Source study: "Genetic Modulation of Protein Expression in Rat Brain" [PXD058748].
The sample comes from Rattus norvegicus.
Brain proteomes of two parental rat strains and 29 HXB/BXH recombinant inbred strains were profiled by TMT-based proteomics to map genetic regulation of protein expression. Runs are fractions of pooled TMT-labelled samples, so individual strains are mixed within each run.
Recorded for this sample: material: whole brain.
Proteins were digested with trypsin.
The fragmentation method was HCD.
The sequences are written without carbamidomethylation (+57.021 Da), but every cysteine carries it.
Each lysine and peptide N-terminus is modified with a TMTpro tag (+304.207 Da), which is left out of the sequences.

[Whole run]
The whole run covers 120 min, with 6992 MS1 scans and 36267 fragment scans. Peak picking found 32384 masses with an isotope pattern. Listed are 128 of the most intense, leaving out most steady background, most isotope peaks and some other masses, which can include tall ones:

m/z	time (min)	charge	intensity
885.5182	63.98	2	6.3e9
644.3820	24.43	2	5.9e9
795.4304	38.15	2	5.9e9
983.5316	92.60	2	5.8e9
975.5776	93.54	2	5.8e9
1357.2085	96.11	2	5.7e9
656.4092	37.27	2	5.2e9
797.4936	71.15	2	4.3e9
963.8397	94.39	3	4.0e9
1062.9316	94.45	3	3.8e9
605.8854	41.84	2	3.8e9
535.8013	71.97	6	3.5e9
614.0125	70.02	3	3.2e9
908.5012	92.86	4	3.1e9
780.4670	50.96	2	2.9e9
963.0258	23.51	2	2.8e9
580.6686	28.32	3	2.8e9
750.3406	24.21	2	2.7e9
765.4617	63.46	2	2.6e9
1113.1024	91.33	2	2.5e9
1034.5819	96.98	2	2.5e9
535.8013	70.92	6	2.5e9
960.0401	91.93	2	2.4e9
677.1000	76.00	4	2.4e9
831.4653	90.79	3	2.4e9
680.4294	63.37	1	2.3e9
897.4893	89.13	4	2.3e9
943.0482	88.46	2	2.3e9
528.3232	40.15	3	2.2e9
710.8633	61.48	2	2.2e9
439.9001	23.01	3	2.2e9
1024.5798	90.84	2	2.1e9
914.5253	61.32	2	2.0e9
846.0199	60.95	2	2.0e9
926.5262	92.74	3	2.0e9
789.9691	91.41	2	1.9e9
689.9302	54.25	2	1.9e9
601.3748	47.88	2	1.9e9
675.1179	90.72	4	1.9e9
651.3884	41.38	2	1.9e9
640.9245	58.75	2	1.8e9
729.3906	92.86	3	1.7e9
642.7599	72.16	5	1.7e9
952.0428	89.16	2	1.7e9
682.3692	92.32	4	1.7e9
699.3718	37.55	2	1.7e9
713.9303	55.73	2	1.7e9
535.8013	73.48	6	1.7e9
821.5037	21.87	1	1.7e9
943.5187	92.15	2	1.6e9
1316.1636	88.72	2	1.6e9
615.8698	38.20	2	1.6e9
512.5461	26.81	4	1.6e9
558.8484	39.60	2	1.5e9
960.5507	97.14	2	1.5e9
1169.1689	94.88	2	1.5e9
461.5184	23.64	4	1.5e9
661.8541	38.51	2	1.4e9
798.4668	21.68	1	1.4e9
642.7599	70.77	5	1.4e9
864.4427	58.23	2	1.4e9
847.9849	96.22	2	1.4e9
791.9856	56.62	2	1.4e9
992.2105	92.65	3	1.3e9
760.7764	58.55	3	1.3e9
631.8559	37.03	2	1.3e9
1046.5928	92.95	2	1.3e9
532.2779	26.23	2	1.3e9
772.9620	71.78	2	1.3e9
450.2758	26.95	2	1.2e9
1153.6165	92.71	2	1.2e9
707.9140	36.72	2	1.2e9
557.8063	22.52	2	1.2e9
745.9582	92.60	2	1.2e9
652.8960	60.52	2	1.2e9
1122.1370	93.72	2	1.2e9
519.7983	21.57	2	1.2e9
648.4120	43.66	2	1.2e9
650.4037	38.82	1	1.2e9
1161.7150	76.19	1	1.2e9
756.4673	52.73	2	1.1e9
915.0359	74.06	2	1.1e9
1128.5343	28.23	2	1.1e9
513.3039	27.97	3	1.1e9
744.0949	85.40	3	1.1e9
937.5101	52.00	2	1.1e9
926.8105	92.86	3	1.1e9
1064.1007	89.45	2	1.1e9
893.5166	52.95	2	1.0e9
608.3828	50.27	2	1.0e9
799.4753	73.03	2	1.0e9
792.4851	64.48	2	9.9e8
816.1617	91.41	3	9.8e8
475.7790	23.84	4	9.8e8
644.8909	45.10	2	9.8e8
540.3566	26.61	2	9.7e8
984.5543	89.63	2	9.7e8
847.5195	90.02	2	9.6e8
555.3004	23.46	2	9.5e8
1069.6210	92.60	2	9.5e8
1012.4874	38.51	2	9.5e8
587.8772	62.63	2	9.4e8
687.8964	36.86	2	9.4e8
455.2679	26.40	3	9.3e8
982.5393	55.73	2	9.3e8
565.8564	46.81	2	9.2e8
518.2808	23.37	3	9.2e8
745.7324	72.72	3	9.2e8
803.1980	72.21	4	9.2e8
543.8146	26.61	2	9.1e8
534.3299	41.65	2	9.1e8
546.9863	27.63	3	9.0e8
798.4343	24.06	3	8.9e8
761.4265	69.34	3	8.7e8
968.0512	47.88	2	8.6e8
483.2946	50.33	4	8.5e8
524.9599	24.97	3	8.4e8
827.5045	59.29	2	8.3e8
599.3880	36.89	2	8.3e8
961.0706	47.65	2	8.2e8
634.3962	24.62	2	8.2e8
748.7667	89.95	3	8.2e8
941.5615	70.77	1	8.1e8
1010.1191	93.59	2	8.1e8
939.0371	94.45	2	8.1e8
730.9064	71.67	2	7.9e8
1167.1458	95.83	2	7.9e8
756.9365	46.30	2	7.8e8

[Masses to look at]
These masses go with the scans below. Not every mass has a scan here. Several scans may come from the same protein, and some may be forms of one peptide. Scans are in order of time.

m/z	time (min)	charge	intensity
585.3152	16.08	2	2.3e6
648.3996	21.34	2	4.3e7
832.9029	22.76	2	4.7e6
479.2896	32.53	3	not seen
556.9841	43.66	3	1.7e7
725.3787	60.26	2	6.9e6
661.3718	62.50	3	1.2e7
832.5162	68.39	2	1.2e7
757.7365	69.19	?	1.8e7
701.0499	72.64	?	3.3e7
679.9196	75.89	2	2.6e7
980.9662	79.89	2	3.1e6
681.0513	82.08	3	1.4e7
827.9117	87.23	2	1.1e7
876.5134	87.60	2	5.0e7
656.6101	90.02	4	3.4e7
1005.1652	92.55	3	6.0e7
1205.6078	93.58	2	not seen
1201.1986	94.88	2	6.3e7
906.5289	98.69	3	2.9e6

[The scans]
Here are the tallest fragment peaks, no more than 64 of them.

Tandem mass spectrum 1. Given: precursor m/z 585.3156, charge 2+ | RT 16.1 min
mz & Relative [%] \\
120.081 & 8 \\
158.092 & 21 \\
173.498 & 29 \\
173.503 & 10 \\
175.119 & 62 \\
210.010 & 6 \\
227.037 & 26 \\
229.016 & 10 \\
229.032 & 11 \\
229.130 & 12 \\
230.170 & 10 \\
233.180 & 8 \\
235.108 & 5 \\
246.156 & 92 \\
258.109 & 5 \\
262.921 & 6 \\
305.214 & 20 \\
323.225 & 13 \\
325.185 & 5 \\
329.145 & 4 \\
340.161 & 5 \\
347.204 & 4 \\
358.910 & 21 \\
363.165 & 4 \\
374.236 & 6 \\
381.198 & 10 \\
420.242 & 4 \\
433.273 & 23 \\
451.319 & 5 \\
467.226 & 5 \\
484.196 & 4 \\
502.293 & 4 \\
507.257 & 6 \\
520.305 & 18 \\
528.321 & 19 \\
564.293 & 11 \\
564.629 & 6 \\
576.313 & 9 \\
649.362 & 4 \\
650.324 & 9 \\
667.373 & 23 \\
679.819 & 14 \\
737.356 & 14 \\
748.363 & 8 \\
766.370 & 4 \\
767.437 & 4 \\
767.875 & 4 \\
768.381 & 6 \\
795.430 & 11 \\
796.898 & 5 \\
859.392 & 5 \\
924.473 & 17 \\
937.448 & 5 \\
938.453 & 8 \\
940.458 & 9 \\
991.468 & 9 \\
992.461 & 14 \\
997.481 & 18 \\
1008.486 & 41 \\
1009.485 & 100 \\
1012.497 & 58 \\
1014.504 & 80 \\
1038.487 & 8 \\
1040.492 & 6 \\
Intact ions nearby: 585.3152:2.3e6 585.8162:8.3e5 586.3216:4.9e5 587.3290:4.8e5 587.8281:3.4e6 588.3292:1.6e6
Labelled peaks:
175.119,y(1) +R
246.156,y(2) +A
650.324,y(5) +FQE
737.356,y(6) +S
433.273,b(1) +Q
520.305,b(2) +S
667.373,b(3) +F
795.430,b(4) +Q
924.473,b(5) +E
158.092,y(1)-NH3
229.130,y(2)-NH3
502.293,b(2)-H2O
649.362,b(3)-H2O
767.437,a(4)
576.313,parent-H2O²⁺
329.145,internal QEA
363.165,internal SFQ
120.081,imm(F)
305.214,tag ion
Plausible peptides:
1. QSFQEAR [99%]

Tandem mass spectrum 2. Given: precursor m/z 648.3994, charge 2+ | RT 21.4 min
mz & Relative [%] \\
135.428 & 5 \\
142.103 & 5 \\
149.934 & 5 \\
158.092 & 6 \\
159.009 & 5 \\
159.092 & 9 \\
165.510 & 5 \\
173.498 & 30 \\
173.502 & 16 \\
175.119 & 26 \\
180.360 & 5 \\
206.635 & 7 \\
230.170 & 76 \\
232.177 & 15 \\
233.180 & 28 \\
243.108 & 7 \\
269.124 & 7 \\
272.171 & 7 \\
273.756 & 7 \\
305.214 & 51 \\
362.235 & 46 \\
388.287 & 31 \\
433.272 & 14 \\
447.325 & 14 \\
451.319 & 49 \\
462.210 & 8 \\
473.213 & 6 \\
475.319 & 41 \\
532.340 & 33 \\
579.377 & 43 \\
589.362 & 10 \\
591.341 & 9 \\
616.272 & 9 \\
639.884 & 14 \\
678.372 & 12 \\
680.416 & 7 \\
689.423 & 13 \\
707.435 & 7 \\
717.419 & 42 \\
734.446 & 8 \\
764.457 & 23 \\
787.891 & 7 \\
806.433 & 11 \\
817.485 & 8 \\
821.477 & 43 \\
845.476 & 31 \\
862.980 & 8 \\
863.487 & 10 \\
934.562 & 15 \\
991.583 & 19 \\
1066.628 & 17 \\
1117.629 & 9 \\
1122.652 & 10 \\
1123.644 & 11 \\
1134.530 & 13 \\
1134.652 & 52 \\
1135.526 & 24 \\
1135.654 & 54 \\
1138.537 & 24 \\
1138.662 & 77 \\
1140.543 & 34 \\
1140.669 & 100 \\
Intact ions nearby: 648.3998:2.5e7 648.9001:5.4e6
Labelled peaks:
451.319,y(1) +K
579.377,y(2) +Q
707.435,y(3) +Q
764.457,y(4) +G
821.477,y(5) +G
934.562,y(6) +L
362.235,b(1) +G
475.319,b(2) +L
532.340,b(3) +G
589.362,b(4) +G
717.419,b(5) +Q
845.476,b(6) +Q
689.423,y(3)-H2O
447.325,a(2)
817.485,a(6)
639.884,parent-NH3²⁺
243.108,internal GGQ
305.214,tag ion
Plausible peptides:
1. GLGGQQK [99%]

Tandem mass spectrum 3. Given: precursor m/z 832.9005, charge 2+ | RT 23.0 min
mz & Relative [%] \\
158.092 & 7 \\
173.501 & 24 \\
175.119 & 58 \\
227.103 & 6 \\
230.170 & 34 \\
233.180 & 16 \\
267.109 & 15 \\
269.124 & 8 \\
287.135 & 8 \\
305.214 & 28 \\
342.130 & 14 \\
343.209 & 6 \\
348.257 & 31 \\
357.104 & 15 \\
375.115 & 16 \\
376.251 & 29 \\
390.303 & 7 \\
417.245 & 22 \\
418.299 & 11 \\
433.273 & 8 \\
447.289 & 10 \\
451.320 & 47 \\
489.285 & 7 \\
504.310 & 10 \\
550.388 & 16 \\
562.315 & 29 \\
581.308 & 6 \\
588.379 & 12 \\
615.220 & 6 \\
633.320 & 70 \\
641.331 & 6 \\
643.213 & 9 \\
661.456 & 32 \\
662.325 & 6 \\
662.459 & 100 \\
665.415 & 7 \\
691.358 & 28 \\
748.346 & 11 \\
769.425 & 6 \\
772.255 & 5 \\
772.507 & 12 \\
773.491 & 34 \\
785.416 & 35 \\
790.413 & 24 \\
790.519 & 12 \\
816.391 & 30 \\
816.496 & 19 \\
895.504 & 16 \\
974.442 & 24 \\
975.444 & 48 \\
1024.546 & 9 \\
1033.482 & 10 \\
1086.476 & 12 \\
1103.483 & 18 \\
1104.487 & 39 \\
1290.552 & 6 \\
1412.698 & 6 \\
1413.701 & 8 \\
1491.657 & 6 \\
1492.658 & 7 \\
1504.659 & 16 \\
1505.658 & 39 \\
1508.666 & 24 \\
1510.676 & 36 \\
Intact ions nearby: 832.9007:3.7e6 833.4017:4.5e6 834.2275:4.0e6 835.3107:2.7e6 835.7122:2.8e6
Labelled peaks:
175.119,y(1) +R
417.245,y(3) +LE
633.320,y(5) +SE
748.346,y(6) +D
974.442,y(8) +PE
1103.483,y(9) +E
376.251,b(1) +A
447.289,b(2) +A
562.315,b(3) +D
691.358,b(4) +E
158.092,y(1)-NH3
287.135,y(2)-NH3
348.257,a(1)
342.130,internal DEP
305.214,tag ion
Plausible peptides:
1. AADEPEDSELER [99%]

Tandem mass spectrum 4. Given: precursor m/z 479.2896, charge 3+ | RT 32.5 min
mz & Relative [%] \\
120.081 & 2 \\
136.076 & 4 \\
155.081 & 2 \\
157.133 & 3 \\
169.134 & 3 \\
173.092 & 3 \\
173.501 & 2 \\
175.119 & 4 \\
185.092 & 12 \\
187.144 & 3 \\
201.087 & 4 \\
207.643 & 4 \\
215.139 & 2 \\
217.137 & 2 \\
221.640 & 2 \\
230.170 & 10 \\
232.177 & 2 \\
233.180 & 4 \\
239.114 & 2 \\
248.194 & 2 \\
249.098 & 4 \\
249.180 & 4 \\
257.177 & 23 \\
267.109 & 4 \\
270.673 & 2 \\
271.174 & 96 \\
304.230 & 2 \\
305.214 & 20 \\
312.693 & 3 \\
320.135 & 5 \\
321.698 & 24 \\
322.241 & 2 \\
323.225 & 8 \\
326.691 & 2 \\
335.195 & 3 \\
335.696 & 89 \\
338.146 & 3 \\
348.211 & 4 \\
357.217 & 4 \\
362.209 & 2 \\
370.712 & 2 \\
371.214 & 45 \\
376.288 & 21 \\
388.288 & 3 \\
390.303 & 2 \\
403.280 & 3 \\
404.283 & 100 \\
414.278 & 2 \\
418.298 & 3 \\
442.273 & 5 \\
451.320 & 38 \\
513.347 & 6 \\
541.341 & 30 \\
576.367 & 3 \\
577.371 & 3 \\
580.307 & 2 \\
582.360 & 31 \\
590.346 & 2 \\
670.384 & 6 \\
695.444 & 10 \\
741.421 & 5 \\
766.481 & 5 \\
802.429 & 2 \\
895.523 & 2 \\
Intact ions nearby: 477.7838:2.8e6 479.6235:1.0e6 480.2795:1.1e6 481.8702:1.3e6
Labelled peaks:
451.320,y(1) +K
582.360,y(2) +M
695.444,y(3) +L
766.481,y(4) +A
895.523,y(5) +E
404.283,b(1) +V
541.341,b(2) +H
271.174,b(2)²⁺
670.384,b(3) +E
335.696,b(3)²⁺
741.421,b(4) +A
371.214,b(4)²⁺
326.691,b(3)-H2O²⁺
362.209,b(4)-H2O²⁺
376.288,a(1)
513.347,a(2)
173.092,internal EA-CO
201.087,internal EA
239.114,internal HE-CO
249.098,internal HE-H2O
267.109,internal HE
320.135,internal HEA-H2O
338.146,internal HEA
305.214,tag ion
Plausible peptides:
1. VHEALMK [99%]

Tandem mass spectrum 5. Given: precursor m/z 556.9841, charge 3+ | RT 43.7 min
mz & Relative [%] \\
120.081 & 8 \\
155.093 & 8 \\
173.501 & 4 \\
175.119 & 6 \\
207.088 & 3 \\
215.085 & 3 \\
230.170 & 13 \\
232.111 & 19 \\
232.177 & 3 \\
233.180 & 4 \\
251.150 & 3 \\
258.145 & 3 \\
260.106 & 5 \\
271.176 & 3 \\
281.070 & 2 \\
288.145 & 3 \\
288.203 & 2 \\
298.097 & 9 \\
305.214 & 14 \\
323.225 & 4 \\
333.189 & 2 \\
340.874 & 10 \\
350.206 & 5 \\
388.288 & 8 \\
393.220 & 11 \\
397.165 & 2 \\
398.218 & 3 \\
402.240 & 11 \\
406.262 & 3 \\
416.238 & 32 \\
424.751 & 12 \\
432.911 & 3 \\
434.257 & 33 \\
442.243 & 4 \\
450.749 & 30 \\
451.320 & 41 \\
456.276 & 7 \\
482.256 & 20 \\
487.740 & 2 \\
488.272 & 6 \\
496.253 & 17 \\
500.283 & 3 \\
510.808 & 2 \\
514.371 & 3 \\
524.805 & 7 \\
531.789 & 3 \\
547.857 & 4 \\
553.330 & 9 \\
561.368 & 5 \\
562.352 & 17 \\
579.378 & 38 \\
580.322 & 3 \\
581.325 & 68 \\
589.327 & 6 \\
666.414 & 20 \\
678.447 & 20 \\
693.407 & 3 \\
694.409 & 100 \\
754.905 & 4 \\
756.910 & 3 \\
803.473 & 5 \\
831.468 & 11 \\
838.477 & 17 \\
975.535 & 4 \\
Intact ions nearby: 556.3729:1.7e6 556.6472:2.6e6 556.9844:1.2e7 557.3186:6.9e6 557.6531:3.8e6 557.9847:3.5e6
Labelled peaks:
451.320,y(1) +K
579.378,y(2) +Q
678.447,y(3) +V
838.477,y(4) +C
975.535,y(5) +H
488.272,y(5)²⁺
434.257,b(1) +E
581.325,b(2) +F
694.409,b(3) +L
831.468,b(4) +H
416.238,b(4)²⁺
496.253,b(5)²⁺ +C
561.368,y(2)-H2O
562.352,y(2)-NH3
406.262,a(1)
553.330,a(2)
666.414,a(3)
803.473,a(4)
232.111,internal CV-CO
251.150,internal LH
260.106,internal CV
298.097,internal HC
397.165,internal HCV
398.218,internal FLH
120.081,imm(F)
305.214,tag ion
Plausible peptides:
1. EFLHCVQK [99%]

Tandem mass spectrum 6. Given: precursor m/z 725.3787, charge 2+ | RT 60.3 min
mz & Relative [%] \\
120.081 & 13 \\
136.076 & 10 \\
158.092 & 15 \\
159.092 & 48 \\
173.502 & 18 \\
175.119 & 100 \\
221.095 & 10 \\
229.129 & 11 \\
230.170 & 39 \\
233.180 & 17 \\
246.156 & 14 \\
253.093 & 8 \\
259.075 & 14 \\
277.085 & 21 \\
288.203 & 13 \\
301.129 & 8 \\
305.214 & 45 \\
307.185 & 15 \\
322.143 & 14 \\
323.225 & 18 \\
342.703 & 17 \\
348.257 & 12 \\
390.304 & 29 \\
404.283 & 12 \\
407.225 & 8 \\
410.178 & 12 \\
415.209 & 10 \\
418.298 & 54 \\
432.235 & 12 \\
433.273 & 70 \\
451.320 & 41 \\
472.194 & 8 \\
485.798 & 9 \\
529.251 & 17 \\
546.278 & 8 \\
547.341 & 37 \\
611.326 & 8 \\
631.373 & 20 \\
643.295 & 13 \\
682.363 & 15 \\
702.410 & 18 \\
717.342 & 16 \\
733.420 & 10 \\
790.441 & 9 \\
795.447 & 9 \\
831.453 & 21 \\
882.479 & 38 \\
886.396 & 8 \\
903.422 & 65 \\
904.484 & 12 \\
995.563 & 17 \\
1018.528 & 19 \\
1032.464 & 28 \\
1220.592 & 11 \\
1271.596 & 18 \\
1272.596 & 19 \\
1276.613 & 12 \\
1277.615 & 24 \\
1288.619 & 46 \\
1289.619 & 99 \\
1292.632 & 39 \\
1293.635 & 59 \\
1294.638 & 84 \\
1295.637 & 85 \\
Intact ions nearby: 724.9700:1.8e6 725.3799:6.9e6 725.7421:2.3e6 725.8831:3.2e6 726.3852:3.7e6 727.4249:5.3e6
Labelled peaks:
175.119,y(1) +R
246.156,y(2) +A
432.235,y(3) +W
546.278,y(4) +N
717.342,y(6) +GN
903.422,y(7) +W
1032.464,y(8) +E
418.298,b(1) +I
547.341,b(2) +E
733.420,b(3) +W
790.441,b(4) +G
904.484,b(5) +N
1018.528,b(6) +N
158.092,y(1)-NH3
229.129,y(2)-NH3
415.209,y(3)-NH3
529.251,y(4)-NH3
643.295,y(5)-NH3
886.396,y(7)-NH3
390.304,a(1)
472.194,internal WGNN
159.092,imm(W)
305.214,tag ion
Plausible peptides:
1. IEWGNNWAR [99%]

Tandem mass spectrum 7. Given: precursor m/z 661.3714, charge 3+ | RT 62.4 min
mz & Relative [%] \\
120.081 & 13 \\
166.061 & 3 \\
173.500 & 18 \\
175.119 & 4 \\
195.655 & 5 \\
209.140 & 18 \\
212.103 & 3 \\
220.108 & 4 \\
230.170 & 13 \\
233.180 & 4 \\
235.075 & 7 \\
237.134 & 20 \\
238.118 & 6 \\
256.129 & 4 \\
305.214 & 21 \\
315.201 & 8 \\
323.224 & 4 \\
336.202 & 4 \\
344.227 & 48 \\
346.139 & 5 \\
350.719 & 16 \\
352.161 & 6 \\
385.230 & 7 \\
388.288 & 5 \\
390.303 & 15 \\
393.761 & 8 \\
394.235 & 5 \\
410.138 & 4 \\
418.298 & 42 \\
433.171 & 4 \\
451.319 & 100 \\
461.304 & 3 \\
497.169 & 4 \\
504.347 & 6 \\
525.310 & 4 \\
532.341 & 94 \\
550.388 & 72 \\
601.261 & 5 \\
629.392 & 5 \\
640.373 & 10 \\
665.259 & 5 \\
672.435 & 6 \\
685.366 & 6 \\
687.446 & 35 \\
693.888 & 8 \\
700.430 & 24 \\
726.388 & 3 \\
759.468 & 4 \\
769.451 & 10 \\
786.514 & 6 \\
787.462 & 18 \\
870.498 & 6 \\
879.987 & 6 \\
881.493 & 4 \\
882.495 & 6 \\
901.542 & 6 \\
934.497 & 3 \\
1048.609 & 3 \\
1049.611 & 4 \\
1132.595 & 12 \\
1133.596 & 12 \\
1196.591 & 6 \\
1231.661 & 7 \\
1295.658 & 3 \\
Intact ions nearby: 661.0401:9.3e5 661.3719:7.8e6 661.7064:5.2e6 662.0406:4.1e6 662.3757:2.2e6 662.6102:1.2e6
Labelled peaks:
451.319,y(1) +K
550.388,y(2) +V
687.446,y(3) +H
344.227,y(3)²⁺
786.514,y(4) +V
393.761,y(4)²⁺
901.542,y(5) +D
1048.609,y(6) +F
418.298,b(1) +I
532.341,b(2) +N
629.392,b(3) +P
700.430,b(4) +A
787.462,b(5) +S
934.497,b(6) +M(ox)
1196.591,b(8) +FD
1295.658,b(9) +V
769.451,b(5)-H2O
870.498,b(6)-CH4SO
1132.595,b(8)-CH4SO
1231.661,b(9)-CH4SO
390.303,a(1)
504.347,a(2)
672.435,a(4)
759.468,a(5)
209.140,internal VH-CO
212.103,internal NP
235.075,internal SM(ox)
237.134,internal VH
238.118,internal PAS-H2O
256.129,internal PAS
336.202,internal VHV
352.161,internal DVH
410.138,internal M(ox)FD
497.169,internal SM(ox)FD
665.259,internal PASM(ox)FD
120.081,imm(F)
305.214,tag ion
1049.611,y(6) 13C
1133.596,b(8)-CH4SO 13C
Plausible peptides:
1. INPASM(ox)FDVHVK [99%]

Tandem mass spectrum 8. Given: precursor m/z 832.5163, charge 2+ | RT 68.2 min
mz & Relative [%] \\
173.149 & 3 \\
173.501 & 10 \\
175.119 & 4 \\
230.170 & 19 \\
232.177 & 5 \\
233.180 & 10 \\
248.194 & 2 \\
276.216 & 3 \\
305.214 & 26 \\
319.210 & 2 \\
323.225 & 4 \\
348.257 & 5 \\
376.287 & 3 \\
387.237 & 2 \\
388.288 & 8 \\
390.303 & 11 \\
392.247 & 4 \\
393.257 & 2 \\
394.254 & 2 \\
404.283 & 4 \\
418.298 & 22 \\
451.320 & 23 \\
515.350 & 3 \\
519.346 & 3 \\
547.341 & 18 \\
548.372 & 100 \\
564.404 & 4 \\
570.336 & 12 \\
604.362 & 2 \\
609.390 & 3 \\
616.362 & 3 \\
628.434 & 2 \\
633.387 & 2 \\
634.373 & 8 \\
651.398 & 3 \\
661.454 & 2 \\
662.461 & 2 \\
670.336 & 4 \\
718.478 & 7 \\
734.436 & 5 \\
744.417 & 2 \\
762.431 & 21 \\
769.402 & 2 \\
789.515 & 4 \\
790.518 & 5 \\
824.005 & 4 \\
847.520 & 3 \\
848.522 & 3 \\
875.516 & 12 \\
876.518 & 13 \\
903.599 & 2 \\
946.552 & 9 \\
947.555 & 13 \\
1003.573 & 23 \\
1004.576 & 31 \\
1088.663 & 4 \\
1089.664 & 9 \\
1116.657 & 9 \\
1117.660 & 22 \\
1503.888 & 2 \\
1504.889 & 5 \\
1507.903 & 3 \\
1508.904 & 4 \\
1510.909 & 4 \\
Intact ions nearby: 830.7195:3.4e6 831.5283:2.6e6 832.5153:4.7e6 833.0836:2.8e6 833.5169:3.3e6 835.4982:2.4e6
Labelled peaks:
451.320,y(1) +K
548.372,y(2) +P
661.454,y(3) +I
718.478,y(4) +G
789.515,y(5) +A
418.298,b(1) +L
547.341,b(2) +E
634.373,b(3) +S
762.431,b(4) +Q
875.516,b(5) +L
946.552,b(6) +A
1003.573,b(7) +G
1116.657,b(8) +I
616.362,b(3)-H2O
744.417,b(4)-H2O
390.303,a(1)
519.346,a(2)
734.436,a(4)
847.520,a(5)
1088.663,a(8)
824.005,parent-NH3²⁺
305.214,tag ion
876.518,b(5) 13C
Plausible peptides:
1. LESQLAGIPK [99%]

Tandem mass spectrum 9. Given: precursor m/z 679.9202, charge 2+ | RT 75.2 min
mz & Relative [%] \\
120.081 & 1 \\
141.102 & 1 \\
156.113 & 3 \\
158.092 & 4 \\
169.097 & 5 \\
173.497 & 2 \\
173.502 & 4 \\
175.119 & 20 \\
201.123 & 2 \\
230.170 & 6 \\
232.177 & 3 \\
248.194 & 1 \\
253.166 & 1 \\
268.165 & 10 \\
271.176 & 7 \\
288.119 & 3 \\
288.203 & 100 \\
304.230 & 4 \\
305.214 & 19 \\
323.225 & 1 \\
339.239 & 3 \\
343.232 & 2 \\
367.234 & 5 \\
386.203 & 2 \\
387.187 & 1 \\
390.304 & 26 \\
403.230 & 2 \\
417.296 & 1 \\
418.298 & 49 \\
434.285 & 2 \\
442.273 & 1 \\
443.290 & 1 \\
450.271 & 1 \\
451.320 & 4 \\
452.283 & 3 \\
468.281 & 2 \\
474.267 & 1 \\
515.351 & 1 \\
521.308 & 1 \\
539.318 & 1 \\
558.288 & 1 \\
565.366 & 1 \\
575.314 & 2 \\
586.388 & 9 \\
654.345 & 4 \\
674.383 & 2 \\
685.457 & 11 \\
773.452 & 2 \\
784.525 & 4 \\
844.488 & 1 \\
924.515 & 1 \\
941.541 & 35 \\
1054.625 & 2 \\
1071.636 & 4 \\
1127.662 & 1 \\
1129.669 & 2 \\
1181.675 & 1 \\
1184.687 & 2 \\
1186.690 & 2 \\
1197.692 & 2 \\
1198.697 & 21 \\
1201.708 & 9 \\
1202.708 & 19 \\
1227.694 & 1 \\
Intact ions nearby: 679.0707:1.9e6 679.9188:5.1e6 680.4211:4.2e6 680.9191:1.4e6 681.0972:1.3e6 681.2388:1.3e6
Labelled peaks:
175.119,y(1) +R
288.203,y(2) +L
403.230,y(3) +D
474.267,y(4) +A
575.314,y(5) +T
674.383,y(6) +V
773.452,y(7) +V
844.488,y(8) +A
941.541,y(9) +P
418.298,b(1) +L
515.351,b(2) +P
586.388,b(3) +A
685.457,b(4) +V
784.525,b(5) +V
1071.636,b(8) +TAD
158.092,y(1)-NH3
271.176,y(2)-NH3
386.203,y(3)-NH3
558.288,y(5)-NH3
924.515,y(9)-NH3
390.304,a(1)
141.102,internal PA-CO
169.097,internal PA
201.123,internal VT
268.165,internal PAV
288.119,internal TAD
367.234,internal PAVV
387.187,internal VTAD
468.281,internal PAVVT
539.318,internal PAVVTA
305.214,tag ion
Plausible peptides:
1. LPAVVTADLR [99%]

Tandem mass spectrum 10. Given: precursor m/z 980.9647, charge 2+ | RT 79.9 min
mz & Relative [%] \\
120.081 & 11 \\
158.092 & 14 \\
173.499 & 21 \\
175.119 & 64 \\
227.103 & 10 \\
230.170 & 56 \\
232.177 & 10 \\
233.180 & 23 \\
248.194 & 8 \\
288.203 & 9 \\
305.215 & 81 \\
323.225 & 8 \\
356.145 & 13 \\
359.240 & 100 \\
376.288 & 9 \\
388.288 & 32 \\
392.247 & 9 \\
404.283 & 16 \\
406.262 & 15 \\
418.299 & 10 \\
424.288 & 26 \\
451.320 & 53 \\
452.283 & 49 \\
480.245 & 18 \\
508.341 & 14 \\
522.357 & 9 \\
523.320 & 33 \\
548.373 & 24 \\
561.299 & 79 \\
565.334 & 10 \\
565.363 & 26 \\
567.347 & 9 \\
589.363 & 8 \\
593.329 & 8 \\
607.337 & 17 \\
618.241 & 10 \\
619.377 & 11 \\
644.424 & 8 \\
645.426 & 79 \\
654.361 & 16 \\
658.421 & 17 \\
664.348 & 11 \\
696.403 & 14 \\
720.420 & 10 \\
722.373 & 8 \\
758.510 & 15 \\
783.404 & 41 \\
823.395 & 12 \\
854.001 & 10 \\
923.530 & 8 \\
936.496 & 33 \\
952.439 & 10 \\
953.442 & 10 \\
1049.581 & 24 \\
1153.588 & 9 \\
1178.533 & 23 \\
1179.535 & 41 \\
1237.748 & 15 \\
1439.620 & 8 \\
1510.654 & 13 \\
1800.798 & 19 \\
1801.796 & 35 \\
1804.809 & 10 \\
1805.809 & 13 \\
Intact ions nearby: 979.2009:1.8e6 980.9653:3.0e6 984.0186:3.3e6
Labelled peaks:
175.119,y(1) +R
288.203,y(2) +L
359.240,y(3) +A
561.299,y(5) +SD
823.395,y(7) +FD
952.439,y(8) +E
1178.533,y(10) +PE
452.283,b(1) +F
523.320,b(2) +A
654.361,b(3) +M
783.404,b(4) +E
158.092,y(1)-NH3
424.288,a(1)
356.145,internal EPE
618.241,internal PEEFD
120.081,imm(F)
305.215,tag ion
953.442,y(8) 13C
Plausible peptides:
1. FAMEPEEFDSDALR [99%]
Probably mixed in: TEEGLGFNIMGGK, 2+, precursor 981.04. Ions: y(1) 451.320, y(2) 508.341, y(3) 565.363, b(3) 664.348, y(4) 696.403, y(6) 923.530

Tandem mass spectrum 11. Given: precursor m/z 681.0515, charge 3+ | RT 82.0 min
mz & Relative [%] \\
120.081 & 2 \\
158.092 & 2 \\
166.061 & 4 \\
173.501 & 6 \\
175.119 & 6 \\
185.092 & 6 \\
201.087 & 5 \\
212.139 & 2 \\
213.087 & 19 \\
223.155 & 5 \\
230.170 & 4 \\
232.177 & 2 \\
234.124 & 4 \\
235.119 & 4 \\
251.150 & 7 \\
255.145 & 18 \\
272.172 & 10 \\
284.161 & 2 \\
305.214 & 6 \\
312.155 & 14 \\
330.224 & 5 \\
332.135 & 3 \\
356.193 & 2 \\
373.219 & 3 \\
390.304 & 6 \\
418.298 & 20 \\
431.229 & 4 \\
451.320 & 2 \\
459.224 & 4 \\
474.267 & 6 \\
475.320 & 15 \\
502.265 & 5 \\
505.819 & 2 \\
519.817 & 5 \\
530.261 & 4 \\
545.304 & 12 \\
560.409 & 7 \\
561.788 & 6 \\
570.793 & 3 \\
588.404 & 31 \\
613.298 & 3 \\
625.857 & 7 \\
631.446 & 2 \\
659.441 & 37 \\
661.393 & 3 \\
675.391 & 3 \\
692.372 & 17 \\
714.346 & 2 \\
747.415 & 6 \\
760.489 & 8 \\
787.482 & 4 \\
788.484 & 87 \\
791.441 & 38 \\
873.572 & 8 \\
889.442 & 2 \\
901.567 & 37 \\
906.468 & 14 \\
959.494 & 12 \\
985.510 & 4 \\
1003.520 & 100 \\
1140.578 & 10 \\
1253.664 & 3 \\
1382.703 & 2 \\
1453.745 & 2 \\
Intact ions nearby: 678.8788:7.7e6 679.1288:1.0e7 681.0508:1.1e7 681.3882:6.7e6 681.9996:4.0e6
Labelled peaks:
175.119,y(1) +R
272.172,y(2) +P
373.219,y(3) +T
474.267,y(4) +T
545.304,y(5) +A
692.372,y(6) +F
791.441,y(7) +V
906.468,y(8) +D
1003.520,y(9) +P
502.265,y(9)²⁺
1140.578,y(10) +H
570.793,y(10)²⁺
1253.664,y(11) +L
1382.703,y(12) +E
1453.745,y(13) +A
418.298,b(1) +I
475.320,b(2) +G
588.404,b(3) +L
659.441,b(4) +A
788.484,b(5) +E
901.567,b(6) +L
519.817,b(7)²⁺ +H
625.857,b(9)²⁺ +PD
675.391,b(10)²⁺ +V
158.092,y(1)-NH3
255.145,y(2)-NH3
356.193,y(3)-NH3
889.442,y(8)-NH3
985.510,y(9)-H2O
561.788,y(10)-H2O²⁺
390.304,a(1)
560.409,a(3)
631.446,a(4)
760.489,a(5)
873.572,a(6)
185.092,internal PD-CO
201.087,internal AE
213.087,internal PD
223.155,internal LH-CO
235.119,internal HP
251.150,internal LH
312.155,internal PDV
459.224,internal PDVF
530.261,internal PDVFA
120.081,imm(F)
305.214,tag ion
Plausible peptides:
1. IGLAELHPDVFATTPR [99%]

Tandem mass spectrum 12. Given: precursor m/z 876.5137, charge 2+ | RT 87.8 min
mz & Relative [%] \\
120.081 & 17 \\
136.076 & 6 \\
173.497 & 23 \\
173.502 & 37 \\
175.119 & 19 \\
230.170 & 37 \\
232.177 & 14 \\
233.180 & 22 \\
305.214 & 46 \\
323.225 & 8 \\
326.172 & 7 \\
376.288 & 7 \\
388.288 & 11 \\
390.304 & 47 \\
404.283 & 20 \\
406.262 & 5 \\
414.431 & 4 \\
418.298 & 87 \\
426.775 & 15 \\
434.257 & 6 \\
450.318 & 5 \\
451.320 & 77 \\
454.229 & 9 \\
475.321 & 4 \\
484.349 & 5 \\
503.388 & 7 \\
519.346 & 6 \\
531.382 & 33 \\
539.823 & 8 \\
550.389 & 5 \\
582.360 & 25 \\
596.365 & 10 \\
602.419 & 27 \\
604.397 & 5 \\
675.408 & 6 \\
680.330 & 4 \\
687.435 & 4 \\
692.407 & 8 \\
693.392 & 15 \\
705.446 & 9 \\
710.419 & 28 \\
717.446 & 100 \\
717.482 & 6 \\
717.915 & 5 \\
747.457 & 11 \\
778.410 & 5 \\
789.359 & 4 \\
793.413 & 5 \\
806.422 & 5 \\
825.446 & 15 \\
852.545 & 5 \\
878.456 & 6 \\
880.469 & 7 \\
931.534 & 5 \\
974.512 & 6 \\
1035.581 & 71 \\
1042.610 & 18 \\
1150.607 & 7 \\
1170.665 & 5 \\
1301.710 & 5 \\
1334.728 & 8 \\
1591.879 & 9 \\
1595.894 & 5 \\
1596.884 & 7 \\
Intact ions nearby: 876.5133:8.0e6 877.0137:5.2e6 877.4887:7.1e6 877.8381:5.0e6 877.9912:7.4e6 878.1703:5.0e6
Labelled peaks:
451.320,y(1) +K
582.360,y(2) +M
710.419,y(3) +Q
825.446,y(4) +D
1035.581,y(6) +PL
1150.607,y(7) +D
1334.728,y(9) +LA
418.298,b(1) +I
531.382,b(2) +L
602.419,b(3) +A
717.446,b(4) +D
1042.610,b(7) +PLD
1170.665,b(8) +Q
1301.710,b(9) +M
692.407,y(3)-H2O
693.392,y(3)-NH3
390.304,a(1)
503.388,a(2)
326.172,internal DPL
454.229,internal PLDQ
305.214,tag ion
Plausible peptides:
1. ILADPLDQMK [99%]

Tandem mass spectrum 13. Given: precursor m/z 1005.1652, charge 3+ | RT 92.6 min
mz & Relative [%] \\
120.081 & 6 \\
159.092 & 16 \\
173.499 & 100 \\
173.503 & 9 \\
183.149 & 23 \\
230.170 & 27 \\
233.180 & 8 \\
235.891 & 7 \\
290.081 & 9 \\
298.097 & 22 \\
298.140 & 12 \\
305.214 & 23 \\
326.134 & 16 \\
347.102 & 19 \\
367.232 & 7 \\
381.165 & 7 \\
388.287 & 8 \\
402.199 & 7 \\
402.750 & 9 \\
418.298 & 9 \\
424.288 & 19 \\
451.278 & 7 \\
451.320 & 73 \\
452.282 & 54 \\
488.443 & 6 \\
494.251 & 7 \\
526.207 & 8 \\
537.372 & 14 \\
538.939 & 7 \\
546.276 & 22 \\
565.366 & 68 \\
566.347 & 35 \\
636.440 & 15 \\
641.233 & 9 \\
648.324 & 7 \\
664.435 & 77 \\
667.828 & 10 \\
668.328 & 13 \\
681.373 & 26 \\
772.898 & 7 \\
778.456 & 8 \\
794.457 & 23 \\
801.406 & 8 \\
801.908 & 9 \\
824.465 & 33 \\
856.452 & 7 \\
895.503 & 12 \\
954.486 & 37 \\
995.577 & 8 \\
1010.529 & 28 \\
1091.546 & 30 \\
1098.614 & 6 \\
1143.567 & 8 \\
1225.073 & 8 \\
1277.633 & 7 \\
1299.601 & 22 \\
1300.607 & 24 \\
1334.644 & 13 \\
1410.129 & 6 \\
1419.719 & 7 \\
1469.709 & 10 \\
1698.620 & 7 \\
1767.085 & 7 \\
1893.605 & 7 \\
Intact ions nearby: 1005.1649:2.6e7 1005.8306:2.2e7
Labelled peaks:
451.320,y(1) +K
566.347,y(2) +D
681.373,y(3) +D
794.457,y(4) +L
954.486,y(5) +C
1091.546,y(6) +H
546.276,y(6)²⁺
1277.633,y(7) +W
1334.644,y(8) +G
667.828,y(8)²⁺
772.898,y(10)²⁺ +PI
801.406,y(11)²⁺ +G
1225.073,y(18)²⁺
452.282,b(1) +F
565.366,b(2) +L
664.435,b(3) +V
824.465,b(4) +C
895.503,b(5) +A
1010.529,b(6) +D
1299.601,b(8) +CE
1469.709,b(10) +IG
424.288,a(1)
537.372,a(2)
636.440,a(3)
290.081,internal CE
298.097,internal HC
347.102,internal CAD
381.165,internal GWH
494.251,internal IGWH
526.207,internal HCLD
120.081,imm(F)
159.092,imm(W)
305.214,tag ion
668.328,y(8)²⁺ 13C
801.908,y(11)²⁺ 13C
1300.607,b(8) 13C
Plausible peptides:
1. FLVCADCEIGPIGWHCLDDK [99%]

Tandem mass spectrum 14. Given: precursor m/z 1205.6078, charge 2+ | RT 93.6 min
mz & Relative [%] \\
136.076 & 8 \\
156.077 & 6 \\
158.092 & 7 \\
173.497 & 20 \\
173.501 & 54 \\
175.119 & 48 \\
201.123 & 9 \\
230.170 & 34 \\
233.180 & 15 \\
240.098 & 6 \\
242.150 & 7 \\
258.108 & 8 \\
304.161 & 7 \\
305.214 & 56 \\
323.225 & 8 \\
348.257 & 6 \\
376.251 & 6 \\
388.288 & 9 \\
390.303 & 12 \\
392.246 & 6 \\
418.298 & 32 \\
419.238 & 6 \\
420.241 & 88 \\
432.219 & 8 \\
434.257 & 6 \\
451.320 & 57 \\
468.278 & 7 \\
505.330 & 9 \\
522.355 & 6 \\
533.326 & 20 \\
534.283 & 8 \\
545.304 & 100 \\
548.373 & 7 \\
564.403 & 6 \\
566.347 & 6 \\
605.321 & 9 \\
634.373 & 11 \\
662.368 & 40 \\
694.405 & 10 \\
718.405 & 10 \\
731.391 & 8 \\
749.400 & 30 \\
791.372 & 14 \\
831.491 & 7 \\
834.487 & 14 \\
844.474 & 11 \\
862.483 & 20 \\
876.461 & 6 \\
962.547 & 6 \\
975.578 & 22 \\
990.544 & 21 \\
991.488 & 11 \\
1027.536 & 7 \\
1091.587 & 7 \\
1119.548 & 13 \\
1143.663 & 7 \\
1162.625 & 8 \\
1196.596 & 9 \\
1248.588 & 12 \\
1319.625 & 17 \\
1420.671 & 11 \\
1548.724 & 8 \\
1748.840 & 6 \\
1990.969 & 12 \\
Labelled peaks:
175.119,y(1) +R
304.161,y(2) +E
432.219,y(3) +Q
545.304,y(4) +L
791.372,y(6) +MD
991.488,y(8) +SL
1119.548,y(9) +Q
1248.588,y(10) +E
1319.625,y(11) +A
1420.671,y(12) +T
1548.724,y(13) +Q
1748.840,y(15) +SL
1990.969,y(17) +LE
420.241,b(1) +D
533.326,b(2) +L
662.368,b(3) +E
749.400,b(4) +S
862.483,b(5) +L
990.544,b(6) +Q
1091.587,b(7) +T
1162.625,b(8) +A
158.092,y(1)-NH3
731.391,b(4)-H2O
844.474,b(5)-H2O
392.246,a(1)
505.330,a(2)
634.373,a(3)
834.487,a(5)
962.547,a(6)
1196.596,parent-H2O²⁺
201.123,internal SL
240.098,internal EQ-H2O
242.150,internal LQ
258.108,internal EQ
305.214,tag ion
Plausible peptides:
1. DLESLQTAEQSLMDLQER [99%]

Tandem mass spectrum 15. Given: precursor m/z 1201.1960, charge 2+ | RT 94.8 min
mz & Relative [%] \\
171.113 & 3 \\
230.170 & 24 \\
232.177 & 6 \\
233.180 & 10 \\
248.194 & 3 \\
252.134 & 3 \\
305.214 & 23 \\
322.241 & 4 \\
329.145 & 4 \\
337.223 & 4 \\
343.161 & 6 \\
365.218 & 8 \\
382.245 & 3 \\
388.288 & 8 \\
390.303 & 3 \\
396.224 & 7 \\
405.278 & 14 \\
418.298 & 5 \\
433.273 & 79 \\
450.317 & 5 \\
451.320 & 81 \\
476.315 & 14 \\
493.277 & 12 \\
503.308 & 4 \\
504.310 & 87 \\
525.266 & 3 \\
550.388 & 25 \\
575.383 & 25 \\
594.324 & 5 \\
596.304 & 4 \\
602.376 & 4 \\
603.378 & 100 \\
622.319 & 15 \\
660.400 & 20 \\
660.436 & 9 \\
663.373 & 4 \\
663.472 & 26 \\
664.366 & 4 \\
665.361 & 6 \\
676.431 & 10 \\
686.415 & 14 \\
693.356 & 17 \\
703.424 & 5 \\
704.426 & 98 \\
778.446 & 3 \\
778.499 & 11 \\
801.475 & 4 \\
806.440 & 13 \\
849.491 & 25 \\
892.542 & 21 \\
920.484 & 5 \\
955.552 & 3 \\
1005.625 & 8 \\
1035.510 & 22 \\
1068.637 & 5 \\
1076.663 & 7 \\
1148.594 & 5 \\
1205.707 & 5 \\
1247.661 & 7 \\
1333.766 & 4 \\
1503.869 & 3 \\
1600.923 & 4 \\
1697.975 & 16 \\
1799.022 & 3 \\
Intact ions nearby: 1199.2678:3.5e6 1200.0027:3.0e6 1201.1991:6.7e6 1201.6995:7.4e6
Labelled peaks:
451.320,y(1) +K
550.388,y(2) +V
663.472,y(3) +L
778.499,y(4) +D
892.542,y(5) +N
1005.625,y(6) +I
1076.663,y(7) +A
1205.707,y(8) +E
1333.766,y(9) +Q
1503.869,y(11) +GL
1600.923,y(12) +P
1697.975,y(13) +P
849.491,y(13)²⁺
1799.022,y(14) +T
433.273,b(1) +Q
504.310,b(2) +A
603.378,b(3) +V
704.426,b(4) +T
801.475,b(5) +P
955.552,b(7) +PG
1068.637,b(8) +L
686.415,b(4)-H2O
405.278,a(1)
476.315,a(2)
575.383,a(3)
676.431,a(4)
171.113,internal AV
252.134,internal PPG
329.145,internal QEA
343.161,internal IND
365.218,internal PPGL
396.224,internal PGLQ
493.277,internal PPGLQ
525.266,internal PGLQE
596.304,internal PGLQEA
622.319,internal PPGLQE
305.214,tag ion
Plausible peptides:
1. QAVTPPGLQEAINDLVK [99%]

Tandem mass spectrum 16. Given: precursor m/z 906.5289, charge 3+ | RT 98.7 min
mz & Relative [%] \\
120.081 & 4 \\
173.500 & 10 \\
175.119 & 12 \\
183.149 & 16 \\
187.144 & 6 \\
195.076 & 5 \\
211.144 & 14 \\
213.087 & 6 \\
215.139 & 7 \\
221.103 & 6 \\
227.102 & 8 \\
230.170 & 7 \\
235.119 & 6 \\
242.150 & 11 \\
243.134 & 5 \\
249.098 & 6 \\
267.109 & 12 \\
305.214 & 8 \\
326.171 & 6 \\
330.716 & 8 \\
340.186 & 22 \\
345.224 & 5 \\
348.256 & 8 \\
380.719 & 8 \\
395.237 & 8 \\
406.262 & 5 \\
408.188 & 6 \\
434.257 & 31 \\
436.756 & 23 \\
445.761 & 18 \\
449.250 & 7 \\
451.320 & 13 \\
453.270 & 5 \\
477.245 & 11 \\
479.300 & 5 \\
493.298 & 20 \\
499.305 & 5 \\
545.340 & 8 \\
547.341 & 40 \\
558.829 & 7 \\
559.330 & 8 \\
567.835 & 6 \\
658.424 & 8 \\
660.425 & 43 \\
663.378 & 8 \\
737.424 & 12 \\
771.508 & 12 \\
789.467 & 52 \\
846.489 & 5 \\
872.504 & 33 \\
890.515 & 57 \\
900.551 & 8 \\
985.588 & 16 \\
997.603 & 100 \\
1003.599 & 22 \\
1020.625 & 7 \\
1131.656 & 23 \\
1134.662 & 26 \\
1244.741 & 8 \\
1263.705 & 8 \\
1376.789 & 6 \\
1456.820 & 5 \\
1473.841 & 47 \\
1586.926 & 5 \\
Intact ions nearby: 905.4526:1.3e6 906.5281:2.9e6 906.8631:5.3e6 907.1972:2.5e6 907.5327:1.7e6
Labelled peaks:
175.119,y(1) +R
345.224,y(3) +GL
545.340,y(5) +SL
658.424,y(6) +L
771.508,y(7) +L
900.551,y(8) +E
997.603,y(9) +P
499.305,y(9)²⁺
1134.662,y(10) +H
567.835,y(10)²⁺
1263.705,y(11) +E
1376.789,y(12) +L
1473.841,y(13) +P
737.424,y(13)²⁺
1586.926,y(14) +L
434.257,b(1) +E
547.341,b(2) +I
660.425,b(3) +L
789.467,b(4) +E
890.515,b(5) +T
1003.599,b(6) +I
1131.656,b(7) +Q
1244.741,b(8) +L
558.829,y(10)-H2O²⁺
1456.820,y(13)-NH3
872.504,b(5)-H2O
985.588,b(6)-H2O
406.262,a(1)
183.149,internal LP-CO
187.144,internal TI-CO
211.144,internal LP
215.139,internal TI
227.102,internal PE
235.119,internal HP
242.150,internal IQ
243.134,internal LE
249.098,internal EH-H2O
267.109,internal EH
340.186,internal PLE
453.270,internal LPLE
477.245,internal PLEH
305.214,tag ion
559.330,y(10)-H2O²⁺ 13C
Plausible peptides:
1. EILETIQLPLEHPELLSLGLR [99%]

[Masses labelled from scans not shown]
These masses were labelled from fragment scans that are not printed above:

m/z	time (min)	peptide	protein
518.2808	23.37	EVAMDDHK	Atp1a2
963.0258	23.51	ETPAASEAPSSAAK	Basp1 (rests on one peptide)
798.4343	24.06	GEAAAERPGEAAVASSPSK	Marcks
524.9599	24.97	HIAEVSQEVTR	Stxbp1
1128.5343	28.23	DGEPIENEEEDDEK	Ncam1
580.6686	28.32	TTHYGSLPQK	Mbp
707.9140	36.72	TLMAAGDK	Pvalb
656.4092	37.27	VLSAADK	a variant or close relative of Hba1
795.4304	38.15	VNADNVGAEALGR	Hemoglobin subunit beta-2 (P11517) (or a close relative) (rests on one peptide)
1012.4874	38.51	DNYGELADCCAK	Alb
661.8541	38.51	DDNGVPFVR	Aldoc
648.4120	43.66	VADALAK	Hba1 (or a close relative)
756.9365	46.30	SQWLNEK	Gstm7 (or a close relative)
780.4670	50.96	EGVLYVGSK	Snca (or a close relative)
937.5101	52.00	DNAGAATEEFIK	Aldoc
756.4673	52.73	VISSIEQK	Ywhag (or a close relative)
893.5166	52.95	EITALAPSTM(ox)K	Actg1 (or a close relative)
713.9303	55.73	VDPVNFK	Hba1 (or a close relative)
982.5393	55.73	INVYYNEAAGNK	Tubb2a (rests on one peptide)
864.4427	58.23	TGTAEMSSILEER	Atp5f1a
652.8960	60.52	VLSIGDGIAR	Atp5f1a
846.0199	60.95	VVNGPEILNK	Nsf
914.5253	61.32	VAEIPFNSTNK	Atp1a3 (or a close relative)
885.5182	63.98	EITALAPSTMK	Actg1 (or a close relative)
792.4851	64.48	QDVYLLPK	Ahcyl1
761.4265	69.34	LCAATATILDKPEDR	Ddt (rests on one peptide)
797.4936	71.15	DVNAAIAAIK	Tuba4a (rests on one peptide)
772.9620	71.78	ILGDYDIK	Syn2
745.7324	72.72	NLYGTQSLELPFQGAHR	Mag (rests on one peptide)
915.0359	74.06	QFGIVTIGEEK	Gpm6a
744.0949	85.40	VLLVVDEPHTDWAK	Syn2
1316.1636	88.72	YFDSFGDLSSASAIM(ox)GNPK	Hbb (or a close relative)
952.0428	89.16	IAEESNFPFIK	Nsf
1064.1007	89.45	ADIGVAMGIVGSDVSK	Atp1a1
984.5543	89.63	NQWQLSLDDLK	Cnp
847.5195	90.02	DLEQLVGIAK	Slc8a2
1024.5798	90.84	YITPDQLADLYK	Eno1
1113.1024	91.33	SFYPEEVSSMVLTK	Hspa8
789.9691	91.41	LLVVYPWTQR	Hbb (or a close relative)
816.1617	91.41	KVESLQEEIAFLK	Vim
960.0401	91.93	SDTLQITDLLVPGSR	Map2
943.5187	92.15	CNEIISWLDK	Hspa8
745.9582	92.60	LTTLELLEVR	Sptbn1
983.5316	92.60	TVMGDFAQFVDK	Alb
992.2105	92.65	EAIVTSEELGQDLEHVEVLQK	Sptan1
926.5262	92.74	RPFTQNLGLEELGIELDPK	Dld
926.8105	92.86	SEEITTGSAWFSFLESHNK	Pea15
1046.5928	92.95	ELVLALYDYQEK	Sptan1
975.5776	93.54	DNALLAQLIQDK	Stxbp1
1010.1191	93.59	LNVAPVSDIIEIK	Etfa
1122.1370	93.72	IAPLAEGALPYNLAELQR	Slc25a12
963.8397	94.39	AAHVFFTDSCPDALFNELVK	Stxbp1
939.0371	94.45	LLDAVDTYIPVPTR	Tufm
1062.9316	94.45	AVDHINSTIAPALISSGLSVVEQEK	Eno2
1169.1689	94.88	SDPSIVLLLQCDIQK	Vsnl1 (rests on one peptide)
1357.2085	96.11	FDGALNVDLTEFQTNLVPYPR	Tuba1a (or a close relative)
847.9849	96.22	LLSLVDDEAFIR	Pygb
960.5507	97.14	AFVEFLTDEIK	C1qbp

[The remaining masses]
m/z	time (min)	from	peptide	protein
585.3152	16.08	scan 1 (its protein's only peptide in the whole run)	QSFQEAR	Ndel1 (rests on one peptide)
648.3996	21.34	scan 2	GLGGQQK	Slc4a10
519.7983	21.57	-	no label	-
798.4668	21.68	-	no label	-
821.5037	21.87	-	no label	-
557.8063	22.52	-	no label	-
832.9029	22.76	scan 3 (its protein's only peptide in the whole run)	AADEPEDSELER	Lmtk3 (rests on one peptide)
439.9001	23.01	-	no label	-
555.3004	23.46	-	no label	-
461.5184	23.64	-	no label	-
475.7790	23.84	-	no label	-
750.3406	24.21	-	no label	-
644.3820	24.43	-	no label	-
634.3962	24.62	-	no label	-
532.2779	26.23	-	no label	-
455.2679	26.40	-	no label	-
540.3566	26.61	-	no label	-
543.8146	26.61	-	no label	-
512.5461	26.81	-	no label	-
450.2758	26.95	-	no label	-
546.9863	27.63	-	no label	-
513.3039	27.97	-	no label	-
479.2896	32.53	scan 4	VHEALMK	Slc4a10
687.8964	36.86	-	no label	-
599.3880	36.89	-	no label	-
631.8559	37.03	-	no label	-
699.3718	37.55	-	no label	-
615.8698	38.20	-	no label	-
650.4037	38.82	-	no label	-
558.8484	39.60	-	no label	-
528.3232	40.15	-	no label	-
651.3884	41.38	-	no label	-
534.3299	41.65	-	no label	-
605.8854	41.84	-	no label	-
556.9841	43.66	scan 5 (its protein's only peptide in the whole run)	EFLHCVQK	Cpt2 (rests on one peptide)
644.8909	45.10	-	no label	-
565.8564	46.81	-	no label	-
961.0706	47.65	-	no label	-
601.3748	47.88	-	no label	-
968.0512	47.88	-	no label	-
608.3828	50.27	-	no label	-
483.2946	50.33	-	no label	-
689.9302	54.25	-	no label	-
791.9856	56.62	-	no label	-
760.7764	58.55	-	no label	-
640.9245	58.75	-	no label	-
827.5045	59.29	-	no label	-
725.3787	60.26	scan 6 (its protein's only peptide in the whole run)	IEWGNNWAR	Nipsnap1 (rests on one peptide)
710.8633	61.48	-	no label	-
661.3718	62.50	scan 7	INPASM(ox)FDVHVK	a variant or close relative of Pygb
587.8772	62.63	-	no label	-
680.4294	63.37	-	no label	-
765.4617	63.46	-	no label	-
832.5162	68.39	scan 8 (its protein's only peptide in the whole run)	LESQLAGIPK	Abcd2 (rests on one peptide)
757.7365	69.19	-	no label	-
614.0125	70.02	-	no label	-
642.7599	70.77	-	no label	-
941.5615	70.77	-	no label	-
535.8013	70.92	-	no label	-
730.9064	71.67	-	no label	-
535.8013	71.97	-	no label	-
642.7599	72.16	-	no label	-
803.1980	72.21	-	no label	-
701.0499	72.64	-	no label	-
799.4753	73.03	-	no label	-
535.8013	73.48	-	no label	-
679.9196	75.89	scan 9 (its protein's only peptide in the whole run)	LPAVVTADLR	Etfb (rests on one peptide)
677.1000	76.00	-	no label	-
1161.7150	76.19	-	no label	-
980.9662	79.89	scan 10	FAMEPEEFDSDALR	Pdia4
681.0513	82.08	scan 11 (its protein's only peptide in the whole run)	IGLAELHPDVFATTPR	Mrpl4 (rests on one peptide)
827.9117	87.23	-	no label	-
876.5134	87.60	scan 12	ILADPLDQMK	Rtn1
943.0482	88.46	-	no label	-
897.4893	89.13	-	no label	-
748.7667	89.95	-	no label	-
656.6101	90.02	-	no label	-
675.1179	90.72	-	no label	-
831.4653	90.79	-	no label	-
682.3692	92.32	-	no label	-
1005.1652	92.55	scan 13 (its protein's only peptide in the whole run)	FLVCADCEIGPIGWHCLDDK	Rabif (rests on one peptide)
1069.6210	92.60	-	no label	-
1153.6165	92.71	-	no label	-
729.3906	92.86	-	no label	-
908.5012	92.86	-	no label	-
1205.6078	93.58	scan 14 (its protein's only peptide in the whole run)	DLESLQTAEQSLMDLQER	Stim2 (rests on one peptide)
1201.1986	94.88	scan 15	QAVTPPGLQEAINDLVK	Pgm3
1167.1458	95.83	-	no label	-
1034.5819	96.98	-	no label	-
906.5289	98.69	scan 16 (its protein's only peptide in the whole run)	EILETIQLPLEHPELLSLGLR	Pex6 (rests on one peptide)

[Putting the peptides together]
- Scans 2 and 4: 2 peptides of Sodium-driven chloride bicarbonate exchanger (Slc4a10, Q80ZA5). These scans cover residues 213-219 and 286-292 of its 1117 residues.